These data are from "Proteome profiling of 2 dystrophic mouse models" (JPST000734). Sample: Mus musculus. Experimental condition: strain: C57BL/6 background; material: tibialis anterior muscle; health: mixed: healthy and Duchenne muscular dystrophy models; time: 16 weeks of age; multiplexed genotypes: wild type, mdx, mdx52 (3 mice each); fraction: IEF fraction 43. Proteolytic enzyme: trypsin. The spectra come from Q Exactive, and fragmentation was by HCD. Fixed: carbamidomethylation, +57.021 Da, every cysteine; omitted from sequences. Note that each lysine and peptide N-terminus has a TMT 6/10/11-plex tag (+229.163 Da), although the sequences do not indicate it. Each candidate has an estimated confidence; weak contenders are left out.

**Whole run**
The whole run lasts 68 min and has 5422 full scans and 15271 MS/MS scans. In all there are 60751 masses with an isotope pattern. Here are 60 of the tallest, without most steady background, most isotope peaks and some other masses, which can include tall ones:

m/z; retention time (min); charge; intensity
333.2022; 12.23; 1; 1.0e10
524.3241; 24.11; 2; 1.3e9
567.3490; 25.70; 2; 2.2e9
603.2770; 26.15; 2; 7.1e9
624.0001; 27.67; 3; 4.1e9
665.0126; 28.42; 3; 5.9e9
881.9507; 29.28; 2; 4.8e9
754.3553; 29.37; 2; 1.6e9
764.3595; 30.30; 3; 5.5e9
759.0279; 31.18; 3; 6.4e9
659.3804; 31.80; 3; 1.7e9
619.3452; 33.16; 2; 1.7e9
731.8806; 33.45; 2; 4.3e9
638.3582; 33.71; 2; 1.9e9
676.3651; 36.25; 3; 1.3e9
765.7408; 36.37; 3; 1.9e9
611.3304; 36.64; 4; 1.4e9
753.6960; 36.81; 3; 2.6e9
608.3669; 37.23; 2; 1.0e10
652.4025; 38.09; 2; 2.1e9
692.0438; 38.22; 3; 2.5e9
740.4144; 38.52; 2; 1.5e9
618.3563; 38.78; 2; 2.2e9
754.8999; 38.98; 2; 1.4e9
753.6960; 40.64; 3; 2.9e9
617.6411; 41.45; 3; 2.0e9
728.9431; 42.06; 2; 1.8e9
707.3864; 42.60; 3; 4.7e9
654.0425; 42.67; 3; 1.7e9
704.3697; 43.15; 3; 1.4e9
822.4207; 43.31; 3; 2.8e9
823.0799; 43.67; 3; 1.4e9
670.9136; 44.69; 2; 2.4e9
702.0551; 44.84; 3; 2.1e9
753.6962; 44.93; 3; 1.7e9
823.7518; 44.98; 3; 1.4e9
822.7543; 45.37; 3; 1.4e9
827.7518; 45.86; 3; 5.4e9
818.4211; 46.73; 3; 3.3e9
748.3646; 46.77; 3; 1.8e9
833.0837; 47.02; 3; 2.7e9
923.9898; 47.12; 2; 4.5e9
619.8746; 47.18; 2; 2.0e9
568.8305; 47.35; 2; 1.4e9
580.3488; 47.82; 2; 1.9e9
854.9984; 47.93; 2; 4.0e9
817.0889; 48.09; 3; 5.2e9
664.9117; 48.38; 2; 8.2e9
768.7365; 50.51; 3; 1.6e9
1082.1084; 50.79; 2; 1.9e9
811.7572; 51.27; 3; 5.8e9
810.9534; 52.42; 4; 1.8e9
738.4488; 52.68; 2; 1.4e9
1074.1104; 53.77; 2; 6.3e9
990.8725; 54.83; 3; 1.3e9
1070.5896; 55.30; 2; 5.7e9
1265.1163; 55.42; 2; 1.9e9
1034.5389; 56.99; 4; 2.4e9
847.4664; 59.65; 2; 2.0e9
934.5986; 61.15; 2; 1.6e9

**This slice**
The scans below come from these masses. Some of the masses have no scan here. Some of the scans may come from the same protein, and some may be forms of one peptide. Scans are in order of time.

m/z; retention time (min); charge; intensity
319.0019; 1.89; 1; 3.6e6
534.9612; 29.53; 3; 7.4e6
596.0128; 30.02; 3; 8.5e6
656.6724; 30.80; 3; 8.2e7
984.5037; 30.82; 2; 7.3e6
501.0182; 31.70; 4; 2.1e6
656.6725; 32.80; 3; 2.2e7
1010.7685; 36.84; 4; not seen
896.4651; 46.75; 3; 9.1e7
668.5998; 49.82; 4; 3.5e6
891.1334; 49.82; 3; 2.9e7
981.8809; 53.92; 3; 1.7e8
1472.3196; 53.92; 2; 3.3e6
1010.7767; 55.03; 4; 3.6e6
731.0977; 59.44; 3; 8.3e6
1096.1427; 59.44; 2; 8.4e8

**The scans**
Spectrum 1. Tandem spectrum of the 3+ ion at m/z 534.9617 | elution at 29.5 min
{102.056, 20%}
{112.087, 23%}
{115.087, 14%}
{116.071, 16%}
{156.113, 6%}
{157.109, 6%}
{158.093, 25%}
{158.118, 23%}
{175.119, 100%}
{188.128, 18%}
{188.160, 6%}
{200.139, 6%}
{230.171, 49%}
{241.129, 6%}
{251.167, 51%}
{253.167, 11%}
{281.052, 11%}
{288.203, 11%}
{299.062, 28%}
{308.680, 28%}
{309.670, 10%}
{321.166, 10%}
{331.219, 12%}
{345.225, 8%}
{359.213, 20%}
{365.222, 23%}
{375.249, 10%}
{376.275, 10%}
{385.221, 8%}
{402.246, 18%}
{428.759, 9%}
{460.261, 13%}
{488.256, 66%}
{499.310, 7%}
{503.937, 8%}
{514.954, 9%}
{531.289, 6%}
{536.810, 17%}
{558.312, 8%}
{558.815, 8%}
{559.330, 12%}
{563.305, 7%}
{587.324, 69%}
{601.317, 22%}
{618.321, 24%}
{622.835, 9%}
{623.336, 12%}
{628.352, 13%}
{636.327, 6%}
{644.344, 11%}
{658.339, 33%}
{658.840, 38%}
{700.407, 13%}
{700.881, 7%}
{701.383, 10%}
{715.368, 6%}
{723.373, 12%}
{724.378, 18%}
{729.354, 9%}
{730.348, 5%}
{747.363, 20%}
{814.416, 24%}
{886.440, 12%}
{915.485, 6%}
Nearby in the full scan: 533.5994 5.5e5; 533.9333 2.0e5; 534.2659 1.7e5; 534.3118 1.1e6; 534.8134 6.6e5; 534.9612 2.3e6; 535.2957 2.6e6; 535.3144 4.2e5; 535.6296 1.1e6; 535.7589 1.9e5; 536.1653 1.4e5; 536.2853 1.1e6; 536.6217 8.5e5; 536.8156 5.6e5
Putative peptide: EEVIRESENIR - very strong, 99%
From: Titin (Ttn, A2ASS6)
Interpreted peaks: 175.12 [y1] | 587.32 [b3] | 488.26 [b2] | 230.17 [whole tag] | 658.84 [b9++ isotope] | 658.34 [b9++] | 158.09 [y1-NH3] | 618.32 [y5] | 112.09 [immonium R-NH3] | 601.32 [b8++] | 102.06 [immonium E] | 359.21 [b1] | 747.36 [y6] | 402.25 [y3] | 700.41 [b4] | 460.26 [a2] | 886.44 [y7-NH3] | 559.33 [a3] | 623.34 [y10++ isotope] | 331.22 [a1] | 288.20 [y2] | 428.76 [b5++] | 729.35 [y6-H2O] | 622.84 [y10++] | 558.82 [y9++ isotope] | 558.31 [y9++] | 385.22 [y3-NH3] | 157.11 [y1-H2O] | 531.29 [y4]

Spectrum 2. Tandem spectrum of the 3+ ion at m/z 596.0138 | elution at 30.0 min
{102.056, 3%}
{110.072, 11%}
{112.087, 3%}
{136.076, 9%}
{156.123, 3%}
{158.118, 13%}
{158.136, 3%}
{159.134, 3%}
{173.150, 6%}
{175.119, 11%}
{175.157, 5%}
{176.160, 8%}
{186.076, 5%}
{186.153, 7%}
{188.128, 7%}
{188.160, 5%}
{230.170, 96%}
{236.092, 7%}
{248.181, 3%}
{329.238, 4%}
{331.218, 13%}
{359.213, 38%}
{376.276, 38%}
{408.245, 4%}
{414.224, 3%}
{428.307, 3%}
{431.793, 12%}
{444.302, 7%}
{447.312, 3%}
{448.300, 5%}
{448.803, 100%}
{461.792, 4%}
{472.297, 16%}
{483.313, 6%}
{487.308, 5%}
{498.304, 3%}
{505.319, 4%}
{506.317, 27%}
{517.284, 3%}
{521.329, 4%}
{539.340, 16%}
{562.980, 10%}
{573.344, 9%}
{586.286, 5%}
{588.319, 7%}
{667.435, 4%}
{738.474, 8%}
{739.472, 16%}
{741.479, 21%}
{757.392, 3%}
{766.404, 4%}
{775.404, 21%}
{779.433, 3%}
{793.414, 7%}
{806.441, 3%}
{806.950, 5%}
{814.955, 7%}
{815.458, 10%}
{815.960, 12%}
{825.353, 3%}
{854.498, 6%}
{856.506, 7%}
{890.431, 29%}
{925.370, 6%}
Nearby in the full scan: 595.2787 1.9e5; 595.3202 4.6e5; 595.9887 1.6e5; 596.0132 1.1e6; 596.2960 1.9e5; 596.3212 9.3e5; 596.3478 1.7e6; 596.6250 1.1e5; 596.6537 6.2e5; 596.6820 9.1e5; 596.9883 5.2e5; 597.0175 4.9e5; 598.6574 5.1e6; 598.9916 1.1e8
Putative peptide: ELTSDN(+0.98)KYK - very strong, 99%
From: Titin (Ttn, A2ASS6)
Interpreted peaks: 448.80 [y3++] | 230.17 [whole tag] | 376.28 [y1] | 359.21 [b1] | 890.43 [b6] | 506.32 [y4++] | 775.40 [b5] | 539.34 [y2] | 472.30 [b2] | 331.22 [a1] | 573.34 [b3] | 136.08 [immonium Y] | 444.30 [a2] | 588.32 [internal-DN(+0.98)K] | 521.33 [y2-H2O] | 102.06 [immonium E] | 757.39 [b5-H2O]

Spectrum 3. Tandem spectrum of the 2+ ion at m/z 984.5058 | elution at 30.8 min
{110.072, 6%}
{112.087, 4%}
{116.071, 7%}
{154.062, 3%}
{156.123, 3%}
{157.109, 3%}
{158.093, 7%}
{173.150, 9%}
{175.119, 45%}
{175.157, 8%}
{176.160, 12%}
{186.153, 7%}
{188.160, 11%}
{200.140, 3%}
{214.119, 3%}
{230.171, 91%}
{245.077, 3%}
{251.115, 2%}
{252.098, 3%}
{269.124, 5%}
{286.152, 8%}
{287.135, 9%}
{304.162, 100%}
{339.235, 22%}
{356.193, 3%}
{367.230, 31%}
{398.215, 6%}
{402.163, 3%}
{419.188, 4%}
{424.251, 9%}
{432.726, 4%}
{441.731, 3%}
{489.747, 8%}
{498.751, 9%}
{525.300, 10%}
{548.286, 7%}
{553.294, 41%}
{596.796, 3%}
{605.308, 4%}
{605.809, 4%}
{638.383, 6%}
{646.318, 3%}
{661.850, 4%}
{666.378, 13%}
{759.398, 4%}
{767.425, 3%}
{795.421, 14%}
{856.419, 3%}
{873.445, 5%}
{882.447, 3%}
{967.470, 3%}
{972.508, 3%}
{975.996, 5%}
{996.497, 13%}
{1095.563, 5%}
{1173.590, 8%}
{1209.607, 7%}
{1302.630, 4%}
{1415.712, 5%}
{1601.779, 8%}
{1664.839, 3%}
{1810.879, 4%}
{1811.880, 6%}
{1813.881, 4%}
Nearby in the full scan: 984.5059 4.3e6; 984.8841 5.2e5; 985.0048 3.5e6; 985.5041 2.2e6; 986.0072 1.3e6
Putative peptide: HGEIESNVNLQVDER - very strong, 99%
From: Titin (Ttn, A2ASS6)
Interpreted peaks: 304.16 [y2] | 230.17 [whole tag] | 175.12 [y1] | 553.29 [b3] | 367.23 [b1] | 339.24 [a1] | 795.42 [b5] | 996.50 [b7] | 666.38 [b4] | 525.30 [a3] | 424.25 [b2] | 498.75 [b7++] | 287.14 [y2-NH3] | 1173.59 [y10] | 1601.78 [y14] | 489.75 [b7-H2O++] | 286.15 [y2-H2O] | 158.09 [y1-NH3] | 548.29 [b8++] | 1209.61 [b9] | 110.07 [immonium H] | 638.38 [a4] | 1095.56 [b8] | 976.00 [prec-NH3++] | 873.45 [y7] | 1415.71 [y12] | 661.85 [b10++] | 419.19 [y3] | 605.81 [b9++ isotope] | 112.09 [immonium R-NH3] | 759.40 [y6] | 605.31 [b9++] | 1302.63 [y11] | 882.45 [b6] | 646.32 [y5] | 356.19 [internal-NLQ] | 596.80 [b9-NH3++] | 1664.84 [b13] | 972.51 [y8] | 245.08 [internal-DE] | 856.42 [y7-NH3] | 214.12 [internal-NV] | 402.16 [y3-NH3] | 767.43 [a5] | 157.11 [y1-H2O]

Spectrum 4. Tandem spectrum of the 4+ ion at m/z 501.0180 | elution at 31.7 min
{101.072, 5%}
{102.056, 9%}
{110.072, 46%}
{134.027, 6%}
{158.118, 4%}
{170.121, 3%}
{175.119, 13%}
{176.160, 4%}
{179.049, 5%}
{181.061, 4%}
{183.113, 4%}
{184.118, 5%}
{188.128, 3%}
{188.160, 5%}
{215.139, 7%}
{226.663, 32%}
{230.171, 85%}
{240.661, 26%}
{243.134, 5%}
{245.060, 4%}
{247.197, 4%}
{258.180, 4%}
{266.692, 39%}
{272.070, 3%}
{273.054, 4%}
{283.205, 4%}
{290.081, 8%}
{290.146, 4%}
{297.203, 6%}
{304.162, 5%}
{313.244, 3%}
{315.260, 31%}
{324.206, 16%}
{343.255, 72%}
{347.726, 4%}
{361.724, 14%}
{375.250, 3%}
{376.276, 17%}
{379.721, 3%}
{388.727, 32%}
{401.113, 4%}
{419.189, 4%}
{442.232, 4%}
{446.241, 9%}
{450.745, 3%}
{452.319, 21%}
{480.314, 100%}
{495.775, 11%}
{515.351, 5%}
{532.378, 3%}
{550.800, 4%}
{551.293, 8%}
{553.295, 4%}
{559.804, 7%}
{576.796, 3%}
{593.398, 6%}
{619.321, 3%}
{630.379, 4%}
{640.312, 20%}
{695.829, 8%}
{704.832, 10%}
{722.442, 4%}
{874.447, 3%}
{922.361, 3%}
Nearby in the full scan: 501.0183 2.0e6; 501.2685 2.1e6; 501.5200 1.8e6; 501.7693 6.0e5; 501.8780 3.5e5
Putative peptide: IHLECQ(+0.98)VDEDRK - very strong, 98%
From: Titin (Ttn, A2ASS6)
Interpreted peaks: 480.31 [b2] | 230.17 [whole tag] | 343.26 [b1] | 110.07 [immonium H] | 266.69 [y2++] | 388.73 [y4++] | 315.26 [a1] | 240.66 [b2++] | 452.32 [a2] | 640.31 [y8++] | 376.28 [y1] | 324.21 [y3++] | 361.72 [b4++] | 495.78 [y6++] | 704.83 [y9++] | 446.24 [y5++] | 102.06 [immonium E] | 290.08 [internal-EC] | 695.83 [y9-H2O++] | 551.29 [y7-H2O++] | 215.14 [internal-LE-CO] | 297.20 [b3++] | 593.40 [b3] | 243.13 [internal-LE] | 515.35 [y2-NH3] | 258.18 [y2-NH3++] | 722.44 [b4] | 630.38 [y3-NH3] | 874.45 [y5-NH3] | 272.07 [internal-EC-H2O] | 532.38 [y2] | 379.72 [y4-H2O++]

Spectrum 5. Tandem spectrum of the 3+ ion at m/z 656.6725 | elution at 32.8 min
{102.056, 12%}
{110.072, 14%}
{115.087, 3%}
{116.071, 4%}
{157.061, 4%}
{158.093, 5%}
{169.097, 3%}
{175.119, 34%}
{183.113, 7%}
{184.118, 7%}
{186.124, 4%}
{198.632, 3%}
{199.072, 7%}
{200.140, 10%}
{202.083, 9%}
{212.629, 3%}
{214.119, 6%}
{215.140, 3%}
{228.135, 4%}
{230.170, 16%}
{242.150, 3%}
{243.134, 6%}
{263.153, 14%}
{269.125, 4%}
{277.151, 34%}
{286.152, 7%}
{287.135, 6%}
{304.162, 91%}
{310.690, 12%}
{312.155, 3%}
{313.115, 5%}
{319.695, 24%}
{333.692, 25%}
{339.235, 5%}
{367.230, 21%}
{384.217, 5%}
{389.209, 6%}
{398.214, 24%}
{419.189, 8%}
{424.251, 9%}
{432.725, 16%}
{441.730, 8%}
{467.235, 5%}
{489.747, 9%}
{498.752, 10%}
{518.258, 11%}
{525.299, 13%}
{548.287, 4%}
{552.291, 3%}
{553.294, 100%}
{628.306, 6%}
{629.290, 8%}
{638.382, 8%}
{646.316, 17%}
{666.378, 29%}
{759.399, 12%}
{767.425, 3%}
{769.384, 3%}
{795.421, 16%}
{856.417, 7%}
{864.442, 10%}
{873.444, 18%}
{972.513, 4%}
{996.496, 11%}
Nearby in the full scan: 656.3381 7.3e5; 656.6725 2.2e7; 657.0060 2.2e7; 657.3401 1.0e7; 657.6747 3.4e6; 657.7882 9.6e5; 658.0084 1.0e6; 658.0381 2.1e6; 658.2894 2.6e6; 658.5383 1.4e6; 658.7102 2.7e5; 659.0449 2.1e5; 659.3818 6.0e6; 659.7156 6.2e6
The same neutral mass as scan 3, at another charge, but 2 min later. Recurring here: that scan's b8++, y1, y2, y3, y5, y6, y7 and y8.
Putative peptide: HGEIESNVNLQVDER - very strong, 99%
From: Titin (Ttn, A2ASS6)
Interpreted peaks: 553.29 [b3] | 304.16 [y2] | 175.12 [y1] | 277.15 [b3++] | 666.38 [b4] | 333.69 [b4++] | 398.21 [b5++] | 367.23 [b1] | 873.44 [y7] | 646.32 [y5] | 795.42 [b5] | 230.17 [whole tag] | 432.73 [b6-H2O++] | 110.07 [immonium H] | 525.30 [a3] | 102.06 [immonium E] | 759.40 [y6] | 996.50 [b7] | 518.26 [y4] | 864.44 [b6-H2O] | 200.14 [internal-NL-CO] | 498.75 [b7++] | 202.08 [internal-SN] | 424.25 [b2] | 489.75 [b7-H2O++] | 419.19 [y3] | 629.29 [y5-NH3] | 441.73 [b6++] | 638.38 [a4] | 184.12 [b1++] | 286.15 [y2-H2O] | 856.42 [y7-NH3] | 243.13 [internal-EI] | 287.14 [y2-NH3] | 214.12 [internal-NV] | 628.31 [y5-H2O] | 389.21 [b5-H2O++] | 339.24 [a1] | 158.09 [y1-NH3] | 228.14 [internal-NL] | 186.12 [internal-NV-CO] | 548.29 [b8++] | 972.51 [y8] | 212.63 [b2++] | 242.15 [internal-LQ] | 215.14 [internal-EI-CO] | 767.43 [a5]

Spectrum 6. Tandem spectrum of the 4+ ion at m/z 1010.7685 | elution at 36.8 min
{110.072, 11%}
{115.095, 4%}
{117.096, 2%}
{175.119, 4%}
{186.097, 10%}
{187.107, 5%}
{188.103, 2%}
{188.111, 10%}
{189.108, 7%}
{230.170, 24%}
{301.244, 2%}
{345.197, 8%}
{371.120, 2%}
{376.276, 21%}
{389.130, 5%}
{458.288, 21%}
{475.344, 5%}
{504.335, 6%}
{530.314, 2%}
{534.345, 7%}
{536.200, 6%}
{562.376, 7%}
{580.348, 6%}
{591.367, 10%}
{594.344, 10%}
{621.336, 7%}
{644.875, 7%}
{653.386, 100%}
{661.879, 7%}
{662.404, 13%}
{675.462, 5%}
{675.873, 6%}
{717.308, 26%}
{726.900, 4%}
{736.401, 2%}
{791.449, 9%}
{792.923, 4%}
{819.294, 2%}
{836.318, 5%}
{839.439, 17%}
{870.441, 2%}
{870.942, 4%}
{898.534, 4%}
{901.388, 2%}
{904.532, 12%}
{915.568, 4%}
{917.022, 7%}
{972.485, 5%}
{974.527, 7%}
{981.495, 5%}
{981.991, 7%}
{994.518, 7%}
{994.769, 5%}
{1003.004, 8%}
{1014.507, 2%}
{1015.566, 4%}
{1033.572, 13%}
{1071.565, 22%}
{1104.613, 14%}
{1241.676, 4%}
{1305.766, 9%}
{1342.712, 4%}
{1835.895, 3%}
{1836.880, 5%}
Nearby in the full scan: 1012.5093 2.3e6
Putative peptide: VGKGDSGQYTCQATN(+0.98)DVGKDM(+15.99)CSAQLSVK with an M+2 precursor - weak, 55% or VGKGDSGQYTCQATNDVGKDM(+15.99)CSAQ(+0.98)LSVK with an M+2 precursor - very weak, 15% or VGKGDSGQYTCQ(+0.98)ATNDVGKDM(+15.99)CSAQLSVK with an M+2 precursor - very weak, 10% or VGKGDSGQYTCQATNDVGKDM(+15.99)CSAQLSVK with an M+3 precursor - very weak, 5%
From: Titin (Ttn, A2ASS6)
Interpreted peaks (best match): 230.17 [whole tag] | 376.28 [y1] | 458.29 [b5++] | 594.34 [b8++] | 562.38 [y3] | 675.87 [b9++] | 675.46 [y4] | 475.34 [y2] | 898.53 [b5-NH3] | 870.94 [b12++ isotope] | 915.57 [b5] | 530.31 [b7++] | 301.24 [a1] | 870.44 [b12++]

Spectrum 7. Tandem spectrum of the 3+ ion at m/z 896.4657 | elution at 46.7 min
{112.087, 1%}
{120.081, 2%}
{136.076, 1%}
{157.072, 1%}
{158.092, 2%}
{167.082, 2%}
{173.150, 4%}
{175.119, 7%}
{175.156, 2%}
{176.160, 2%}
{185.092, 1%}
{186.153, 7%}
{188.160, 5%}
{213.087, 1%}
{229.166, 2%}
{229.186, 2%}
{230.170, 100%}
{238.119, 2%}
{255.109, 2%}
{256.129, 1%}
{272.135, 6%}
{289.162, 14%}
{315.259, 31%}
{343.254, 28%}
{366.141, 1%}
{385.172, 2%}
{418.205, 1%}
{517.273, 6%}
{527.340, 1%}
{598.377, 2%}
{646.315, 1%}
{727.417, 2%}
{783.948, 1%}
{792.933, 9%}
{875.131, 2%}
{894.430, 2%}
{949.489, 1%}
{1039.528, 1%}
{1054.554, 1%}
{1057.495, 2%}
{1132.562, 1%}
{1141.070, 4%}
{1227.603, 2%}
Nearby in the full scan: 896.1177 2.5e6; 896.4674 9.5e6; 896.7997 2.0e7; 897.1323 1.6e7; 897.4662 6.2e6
Putative peptide: IPSAEM(+15.99)NDKGLYTFEVENR - very strong, 99%
From: Titin (Ttn, A2ASS6)
Interpreted peaks: 230.17 [whole tag] | 315.26 [a1] | 343.25 [b1] | 289.16 [y2] | 792.93 [y11++] | 175.12 [y1] | 272.14 [y2-NH3] | 517.27 [y4] | 727.42 [b5] | 158.09 [y1-NH3] | 894.43 [y7] | 238.12 [internal-PSA-H2O] | 1227.60 [y10] | 875.13 [prec-CH4SO+++] | 120.08 [immonium F] | 167.08 [internal-PS-H2O] | 1057.50 [y8] | 385.17 [internal-PSAE] | 598.38 [b4] | 1039.53 [b8-CH4SO] | 418.21 [y3] | 185.09 [internal-PS] | 256.13 [internal-PSA] | 112.09 [immonium R-NH3] | 136.08 [immonium Y] | 527.34 [b3] | 646.32 [y5]

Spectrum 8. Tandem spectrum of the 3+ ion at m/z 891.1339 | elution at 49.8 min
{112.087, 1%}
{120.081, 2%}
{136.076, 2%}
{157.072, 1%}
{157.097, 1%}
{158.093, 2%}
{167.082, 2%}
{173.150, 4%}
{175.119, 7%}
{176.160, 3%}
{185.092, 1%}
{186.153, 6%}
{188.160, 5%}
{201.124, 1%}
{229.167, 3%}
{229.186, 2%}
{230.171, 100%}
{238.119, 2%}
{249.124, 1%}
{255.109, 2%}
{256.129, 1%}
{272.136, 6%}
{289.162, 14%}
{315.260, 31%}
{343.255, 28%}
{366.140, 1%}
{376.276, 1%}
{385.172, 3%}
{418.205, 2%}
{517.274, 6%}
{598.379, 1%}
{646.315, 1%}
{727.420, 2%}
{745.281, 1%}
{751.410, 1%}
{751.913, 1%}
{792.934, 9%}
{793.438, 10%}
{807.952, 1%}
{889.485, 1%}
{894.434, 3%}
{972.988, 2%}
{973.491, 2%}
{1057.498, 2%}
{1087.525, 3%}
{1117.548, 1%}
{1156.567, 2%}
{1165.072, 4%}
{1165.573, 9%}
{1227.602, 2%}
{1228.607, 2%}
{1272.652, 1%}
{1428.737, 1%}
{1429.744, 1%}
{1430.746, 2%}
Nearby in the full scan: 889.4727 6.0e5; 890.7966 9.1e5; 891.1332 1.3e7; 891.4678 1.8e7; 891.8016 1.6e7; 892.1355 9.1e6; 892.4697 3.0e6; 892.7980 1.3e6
Relative to scan 7, the neutral mass is about 16.00 Da lighter. Recurring here: scan 7's y2, y3, y4, y5, y7, y8, y10 and y11++.
Putative peptide: IPSAEMNDKGLYTFEVENR - very strong, 99%
From: Titin (Ttn, A2ASS6)
Interpreted peaks: 230.17 [whole tag] | 315.26 [a1] | 343.26 [b1] | 289.16 [y2] | 793.44 [y11++ isotope] | 792.93 [y11++] | 1165.57 [y18++ isotope] | 175.12 [y1] | 517.27 [y4] | 272.14 [y2-NH3] | 1165.07 [y18++] | 894.43 [y7] | 1087.53 [b8] | 385.17 [internal-PSAE] | 973.49 [y14++ isotope] | 727.42 [b5] | 1057.50 [y8] | 158.09 [y1-NH3] | 1228.61 [y10 isotope] | 1227.60 [y10] | 120.08 [immonium F] | 167.08 [internal-PS-H2O] | 1156.57 [y18-NH3++] | 136.08 [immonium Y] | 418.21 [y3] | 972.99 [y14++] | 238.12 [internal-PSA-H2O] | 751.91 [b10++ isotope] | 646.32 [y5] | 889.49 [b12++] | 807.95 [b11++] | 112.09 [immonium R-NH3] | 256.13 [internal-PSA] | 157.10 [internal-PS-CO] | 185.09 [internal-PS] | 598.38 [b4] | 249.12 [internal-TF] | 751.41 [b10++]

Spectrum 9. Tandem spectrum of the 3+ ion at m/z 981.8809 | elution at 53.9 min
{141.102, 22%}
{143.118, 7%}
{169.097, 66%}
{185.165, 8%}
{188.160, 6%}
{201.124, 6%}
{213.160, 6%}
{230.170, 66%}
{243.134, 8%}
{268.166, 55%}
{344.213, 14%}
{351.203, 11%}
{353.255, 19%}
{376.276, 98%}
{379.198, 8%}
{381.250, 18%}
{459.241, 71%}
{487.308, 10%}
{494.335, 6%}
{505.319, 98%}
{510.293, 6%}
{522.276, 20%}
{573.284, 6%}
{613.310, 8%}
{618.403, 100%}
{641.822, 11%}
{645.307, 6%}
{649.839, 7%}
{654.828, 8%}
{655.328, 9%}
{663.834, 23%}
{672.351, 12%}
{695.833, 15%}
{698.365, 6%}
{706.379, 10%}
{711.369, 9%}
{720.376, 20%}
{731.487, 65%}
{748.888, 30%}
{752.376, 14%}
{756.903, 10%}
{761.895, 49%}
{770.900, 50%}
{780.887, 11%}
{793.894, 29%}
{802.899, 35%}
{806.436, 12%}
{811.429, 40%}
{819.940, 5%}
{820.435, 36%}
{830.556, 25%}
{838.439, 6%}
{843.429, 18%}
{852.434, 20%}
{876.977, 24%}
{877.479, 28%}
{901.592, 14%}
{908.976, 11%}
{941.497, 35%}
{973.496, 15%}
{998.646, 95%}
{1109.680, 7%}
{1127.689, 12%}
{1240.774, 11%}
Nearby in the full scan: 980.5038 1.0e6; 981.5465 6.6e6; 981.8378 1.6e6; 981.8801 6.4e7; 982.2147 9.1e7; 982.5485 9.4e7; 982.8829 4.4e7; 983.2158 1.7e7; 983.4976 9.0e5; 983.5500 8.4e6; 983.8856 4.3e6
Putative peptide: NDGGVRENM(+15.99)ATLTVLEPAVIIEK - very strong, 99%
From: Titin (Ttn, A2ASS6)
Interpreted peaks: 618.40 [y3] | 505.32 [y2] | 376.28 [y1] | 998.65 [y7] | 459.24 [b2] | 169.10 [internal-PA] | 230.17 [whole tag] | 731.49 [y4] | 268.17 [internal-PAV] | 811.43 [b6-NH3] | 802.90 [b13++] | 793.89 [b13-H2O++] | 830.56 [y5] | 141.10 [internal-PA-CO] | 852.43 [b14++] | 843.43 [b14-H2O++] | 381.25 [internal-PAVI] | 695.83 [b11++] | 973.50 [b16++] | 344.21 [b1] | 752.38 [b12++] | 901.59 [y6] | 672.35 [b5] | 1127.69 [y8] | 1240.77 [y9] | 908.98 [b15++] | 487.31 [y2-H2O] | 655.33 [b5-NH3] | 243.13 [internal-LE] | 185.17 [internal-VL-CO] | 1109.68 [y8-H2O] | 213.16 [internal-VL] | 201.12 [internal-TV] | 573.28 [b4] | 494.34 [internal-PAVII] | 645.31 [b10++]

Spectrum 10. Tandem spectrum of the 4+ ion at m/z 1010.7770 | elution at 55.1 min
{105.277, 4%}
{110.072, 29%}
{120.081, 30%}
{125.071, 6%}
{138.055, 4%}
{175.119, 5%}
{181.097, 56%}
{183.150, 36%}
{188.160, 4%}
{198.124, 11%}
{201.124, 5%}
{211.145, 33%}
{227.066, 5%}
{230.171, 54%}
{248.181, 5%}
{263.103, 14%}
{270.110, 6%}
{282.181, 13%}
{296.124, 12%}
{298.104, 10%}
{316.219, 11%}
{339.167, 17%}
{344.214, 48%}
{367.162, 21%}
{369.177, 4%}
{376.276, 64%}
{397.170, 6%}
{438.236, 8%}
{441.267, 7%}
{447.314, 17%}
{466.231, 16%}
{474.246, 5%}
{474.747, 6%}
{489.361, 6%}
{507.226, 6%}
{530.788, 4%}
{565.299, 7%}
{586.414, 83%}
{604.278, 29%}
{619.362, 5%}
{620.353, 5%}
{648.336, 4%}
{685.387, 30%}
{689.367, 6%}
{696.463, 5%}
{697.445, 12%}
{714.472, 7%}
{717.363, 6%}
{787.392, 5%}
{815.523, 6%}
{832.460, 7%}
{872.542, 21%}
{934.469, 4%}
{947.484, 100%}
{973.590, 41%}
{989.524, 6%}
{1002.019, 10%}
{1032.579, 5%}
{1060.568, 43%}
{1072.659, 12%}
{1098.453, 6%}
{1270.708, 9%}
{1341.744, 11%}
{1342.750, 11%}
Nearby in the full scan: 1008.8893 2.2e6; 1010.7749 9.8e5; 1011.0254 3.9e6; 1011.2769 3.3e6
Putative peptide: NPPFFDIPLAPM(+15.99)DAVVGESADLECHVTGTQPIK - strong, 90%
From: Titin (Ttn, A2ASS6)
Interpreted peaks: 947.48 [b6] | 586.41 [y3] | 376.28 [y1] | 230.17 [whole tag] | 344.21 [b1] | 1060.57 [b7] | 973.59 [y7] | 183.15 [internal-IP-CO] | 211.15 [internal-IP] | 685.39 [b4] | 120.08 [immonium F] | 604.28 [internal-PPFFD] | 110.07 [immonium H] | 872.54 [y6] | 263.10 [internal-FD] | 282.18 [internal-PLA] | 697.45 [y4-NH3] | 1072.66 [y8] | 1342.75 [b10 isotope] | 1341.74 [b10] | 316.22 [a1] | 1270.71 [b9] | 832.46 [b5] | 441.27 [b2] | 714.47 [y4] | 489.36 [y2] | 717.36 [internal-PPFFDI] | 507.23 [internal-PFFD] | 815.52 [y5] | 1032.58 [a7] | 696.46 [y4-H2O] | 201.12 [internal-VT] | 934.47 [y15-NH3++]

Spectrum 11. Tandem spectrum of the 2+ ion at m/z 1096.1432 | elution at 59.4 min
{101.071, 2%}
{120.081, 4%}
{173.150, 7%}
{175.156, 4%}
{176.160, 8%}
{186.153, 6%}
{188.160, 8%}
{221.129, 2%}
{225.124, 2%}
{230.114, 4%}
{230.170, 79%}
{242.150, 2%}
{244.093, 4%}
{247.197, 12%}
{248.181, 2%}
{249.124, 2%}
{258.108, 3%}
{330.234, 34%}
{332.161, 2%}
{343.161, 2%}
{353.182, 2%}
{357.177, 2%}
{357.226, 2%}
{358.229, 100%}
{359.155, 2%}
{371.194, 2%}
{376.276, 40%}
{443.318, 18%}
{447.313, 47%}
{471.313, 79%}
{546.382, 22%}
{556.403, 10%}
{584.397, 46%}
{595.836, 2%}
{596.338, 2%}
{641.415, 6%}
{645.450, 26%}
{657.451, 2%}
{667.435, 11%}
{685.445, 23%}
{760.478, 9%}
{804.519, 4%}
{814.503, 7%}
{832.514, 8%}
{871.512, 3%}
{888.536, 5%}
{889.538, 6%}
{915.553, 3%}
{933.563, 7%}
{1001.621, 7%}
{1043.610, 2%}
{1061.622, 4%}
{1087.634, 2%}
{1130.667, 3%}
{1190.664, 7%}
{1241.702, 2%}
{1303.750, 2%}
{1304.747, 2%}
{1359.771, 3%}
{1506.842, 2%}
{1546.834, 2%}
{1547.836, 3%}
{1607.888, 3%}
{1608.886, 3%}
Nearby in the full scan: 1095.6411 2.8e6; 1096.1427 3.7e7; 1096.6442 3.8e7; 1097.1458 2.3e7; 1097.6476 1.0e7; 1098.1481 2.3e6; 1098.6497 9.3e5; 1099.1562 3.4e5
Putative peptide: QLITFTQELQDVVAK - very strong, 99%
From: Titin (Ttn, A2ASS6)
Interpreted peaks: 358.23 [b1] | 471.31 [b2] | 230.17 [whole tag] | 447.31 [y2] | 584.40 [b3] | 376.28 [y1] | 330.23 [a1] | 645.45 [y4] | 685.45 [b4] | 546.38 [y3] | 443.32 [a2] | 667.44 [b4-H2O] | 556.40 [a3] | 760.48 [y5] | 832.51 [b5] | 814.50 [b5-H2O] | 933.56 [b6] | 1001.62 [y7] | 1190.66 [b8] | 889.54 [y6 isotope] | 888.54 [y6] | 230.11 [internal-TQ] | 120.08 [immonium F] | 804.52 [a5] | 244.09 [internal-QD] | 1061.62 [b7] | 1547.84 [b11 isotope] | 1359.77 [y10] | 1608.89 [y12 isotope] | 871.51 [y6-NH3] | 1607.89 [y12] | 1130.67 [y8] | 915.55 [b6-H2O] | 258.11 [internal-QE] | 1304.75 [b9 isotope] | 1546.83 [b11] | 357.18 [internal-LQD] | 249.12 [internal-TF] | 221.13 [internal-TF-CO] | 359.16 [internal-TQE] | 1087.63 [prec-NH3++] | 1303.75 [b9] | 242.15 [internal-LQ] | 657.45 [a4] | 1043.61 [b7-H2O] | 101.07 [immonium Q] | 353.18 [internal-QEL-H2O] | 1506.84 [y11] | 1241.70 [y9-NH3] | 343.16 [internal-QDV] | 371.19 [internal-QEL]

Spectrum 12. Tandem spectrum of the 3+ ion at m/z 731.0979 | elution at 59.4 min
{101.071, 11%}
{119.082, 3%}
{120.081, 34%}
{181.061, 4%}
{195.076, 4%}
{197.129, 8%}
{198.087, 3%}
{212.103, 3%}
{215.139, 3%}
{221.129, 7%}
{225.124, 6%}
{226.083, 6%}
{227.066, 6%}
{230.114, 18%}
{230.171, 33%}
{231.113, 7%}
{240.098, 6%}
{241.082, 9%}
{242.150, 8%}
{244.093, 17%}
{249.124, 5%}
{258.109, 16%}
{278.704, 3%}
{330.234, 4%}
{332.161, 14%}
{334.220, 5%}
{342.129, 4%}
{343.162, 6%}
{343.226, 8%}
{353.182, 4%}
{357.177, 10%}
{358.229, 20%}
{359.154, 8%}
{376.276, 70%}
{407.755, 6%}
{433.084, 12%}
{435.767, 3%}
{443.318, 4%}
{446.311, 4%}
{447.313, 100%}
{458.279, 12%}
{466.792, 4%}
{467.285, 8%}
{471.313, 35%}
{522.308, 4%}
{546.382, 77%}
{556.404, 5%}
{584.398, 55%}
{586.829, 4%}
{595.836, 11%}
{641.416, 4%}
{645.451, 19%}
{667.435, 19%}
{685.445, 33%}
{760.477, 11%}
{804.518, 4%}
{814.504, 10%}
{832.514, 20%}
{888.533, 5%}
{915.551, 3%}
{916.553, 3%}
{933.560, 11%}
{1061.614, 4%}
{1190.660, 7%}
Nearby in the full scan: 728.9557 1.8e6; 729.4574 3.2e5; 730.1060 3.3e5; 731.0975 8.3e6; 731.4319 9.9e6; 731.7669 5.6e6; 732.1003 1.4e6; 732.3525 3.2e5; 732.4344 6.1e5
The same neutral mass as scan 11, in a different charge state and at about the same time. Shared peaks include that scan's b7, b8, y1, y2, y3, y4, y5 and y6.
Putative peptide: QLITFTQELQDVVAK - very strong, 99%
From: Titin (Ttn, A2ASS6)
Interpreted peaks: 447.31 [y2] | 546.38 [y3] | 376.28 [y1] | 584.40 [b3] | 471.31 [b2] | 120.08 [immonium F] | 685.45 [b4] | 230.17 [whole tag] | 832.51 [b5] | 358.23 [b1] | 645.45 [y4] | 667.44 [b4-H2O] | 230.11 [internal-TQ] | 244.09 [internal-QD] | 258.11 [internal-QE] | 760.48 [y5] | 101.07 [immonium Q] | 933.56 [b6] | 357.18 [internal-LQD] | 814.50 [b5-H2O] | 242.15 [internal-LQ] | 359.15 [internal-TQE] | 197.13 [internal-IT-H2O] | 221.13 [internal-TF-CO] | 231.11 [internal-TF-H2O] | 1190.66 [b8] | 240.10 [internal-QE-H2O] | 343.16 [internal-QDV] | 556.40 [a3] | 249.12 [internal-TF] | 888.53 [y6] | 443.32 [a2] | 1061.61 [b7] | 804.52 [a5] | 330.23 [a1] | 916.55 [b6-H2O isotope] | 215.14 [internal-IT] | 915.55 [b6-H2O] | 212.10 [internal-TQ-H2O] | 435.77 [y6-H2O++]

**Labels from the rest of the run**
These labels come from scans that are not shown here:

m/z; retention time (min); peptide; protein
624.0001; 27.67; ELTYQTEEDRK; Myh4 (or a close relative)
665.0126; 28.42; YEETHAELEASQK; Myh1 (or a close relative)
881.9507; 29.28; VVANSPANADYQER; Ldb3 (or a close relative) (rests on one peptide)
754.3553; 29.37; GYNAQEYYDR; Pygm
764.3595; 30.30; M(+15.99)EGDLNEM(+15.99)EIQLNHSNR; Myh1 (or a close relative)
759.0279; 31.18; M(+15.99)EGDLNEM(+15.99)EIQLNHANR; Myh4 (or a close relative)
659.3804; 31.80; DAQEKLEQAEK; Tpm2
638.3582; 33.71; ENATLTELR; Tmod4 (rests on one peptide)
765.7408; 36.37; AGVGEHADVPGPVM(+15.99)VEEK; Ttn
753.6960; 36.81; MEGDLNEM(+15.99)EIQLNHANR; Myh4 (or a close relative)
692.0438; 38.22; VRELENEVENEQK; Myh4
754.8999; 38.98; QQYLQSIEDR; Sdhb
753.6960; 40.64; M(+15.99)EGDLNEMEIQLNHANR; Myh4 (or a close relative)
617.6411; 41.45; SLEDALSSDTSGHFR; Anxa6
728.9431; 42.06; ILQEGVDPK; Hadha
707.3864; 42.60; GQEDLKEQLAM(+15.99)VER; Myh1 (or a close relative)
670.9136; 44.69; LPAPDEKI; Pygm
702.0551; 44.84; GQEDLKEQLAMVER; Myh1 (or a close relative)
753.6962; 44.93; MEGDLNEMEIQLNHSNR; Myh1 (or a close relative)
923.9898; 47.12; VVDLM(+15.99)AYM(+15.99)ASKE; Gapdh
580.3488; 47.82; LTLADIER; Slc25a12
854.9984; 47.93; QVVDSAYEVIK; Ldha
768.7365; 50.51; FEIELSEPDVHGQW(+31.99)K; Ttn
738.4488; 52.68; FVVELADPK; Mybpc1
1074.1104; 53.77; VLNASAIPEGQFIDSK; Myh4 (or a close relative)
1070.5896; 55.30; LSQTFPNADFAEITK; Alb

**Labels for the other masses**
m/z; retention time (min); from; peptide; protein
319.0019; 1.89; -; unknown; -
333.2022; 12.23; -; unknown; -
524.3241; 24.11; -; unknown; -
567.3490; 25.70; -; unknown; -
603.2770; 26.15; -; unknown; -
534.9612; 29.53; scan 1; EEVIRESENIR; Ttn
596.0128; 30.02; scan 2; ELTSDN(+0.98)KYK; Ttn
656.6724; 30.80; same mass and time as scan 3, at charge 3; HGEIESNVNLQVDER; Ttn
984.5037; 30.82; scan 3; HGEIESNVNLQVDER; Ttn
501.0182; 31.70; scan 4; IHLECQ(+0.98)VDEDRK; Ttn
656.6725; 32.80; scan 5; HGEIESNVNLQVDER; Ttn
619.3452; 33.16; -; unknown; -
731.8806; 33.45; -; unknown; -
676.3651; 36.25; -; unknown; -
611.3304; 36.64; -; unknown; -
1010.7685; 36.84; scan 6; VGKGDSGQYTCQATN(+0.98)DVGKDM(+15.99)CSAQLSVK with an M+2 precursor (uncertain); Ttn
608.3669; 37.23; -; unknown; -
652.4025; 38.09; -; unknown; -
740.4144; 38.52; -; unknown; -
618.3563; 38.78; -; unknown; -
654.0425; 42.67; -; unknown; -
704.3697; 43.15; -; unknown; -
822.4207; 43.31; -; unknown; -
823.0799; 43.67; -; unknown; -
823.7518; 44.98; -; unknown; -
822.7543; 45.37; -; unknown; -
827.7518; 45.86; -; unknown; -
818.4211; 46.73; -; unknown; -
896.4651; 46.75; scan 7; IPSAEM(+15.99)NDKGLYTFEVENR; Ttn
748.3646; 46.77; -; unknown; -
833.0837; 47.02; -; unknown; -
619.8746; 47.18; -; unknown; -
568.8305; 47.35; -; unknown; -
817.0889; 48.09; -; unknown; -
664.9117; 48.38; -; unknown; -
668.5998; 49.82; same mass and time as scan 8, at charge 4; IPSAEMNDKGLYTFEVENR; Ttn
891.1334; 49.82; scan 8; IPSAEMNDKGLYTFEVENR; Ttn
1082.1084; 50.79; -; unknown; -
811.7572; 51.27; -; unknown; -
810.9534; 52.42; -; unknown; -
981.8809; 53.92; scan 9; NDGGVRENM(+15.99)ATLTVLEPAVIIEK; Ttn
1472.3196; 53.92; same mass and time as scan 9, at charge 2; NDGGVRENM(+15.99)ATLTVLEPAVIIEK; Ttn
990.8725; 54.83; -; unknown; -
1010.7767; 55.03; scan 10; NPPFFDIPLAPM(+15.99)DAVVGESADLECHVTGTQPIK; Ttn
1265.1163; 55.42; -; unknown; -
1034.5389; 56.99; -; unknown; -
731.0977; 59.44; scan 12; QLITFTQELQDVVAK; Ttn
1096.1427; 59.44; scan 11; QLITFTQELQDVVAK; Ttn
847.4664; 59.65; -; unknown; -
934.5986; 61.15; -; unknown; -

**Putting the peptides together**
- Scans 1, 2, 3, 4, 5, 6, 7, 8, 9, 10, 11 and 12: 9 peptides of Titin (Ttn, A2ASS6). These scans cover residues 2178-2192, 4549-4560, 6536-6546, 6575-6597, 7221-7249, 7592-7610, 8513-8521, 9039-9071 and 9421-9435 of its 35213 residues.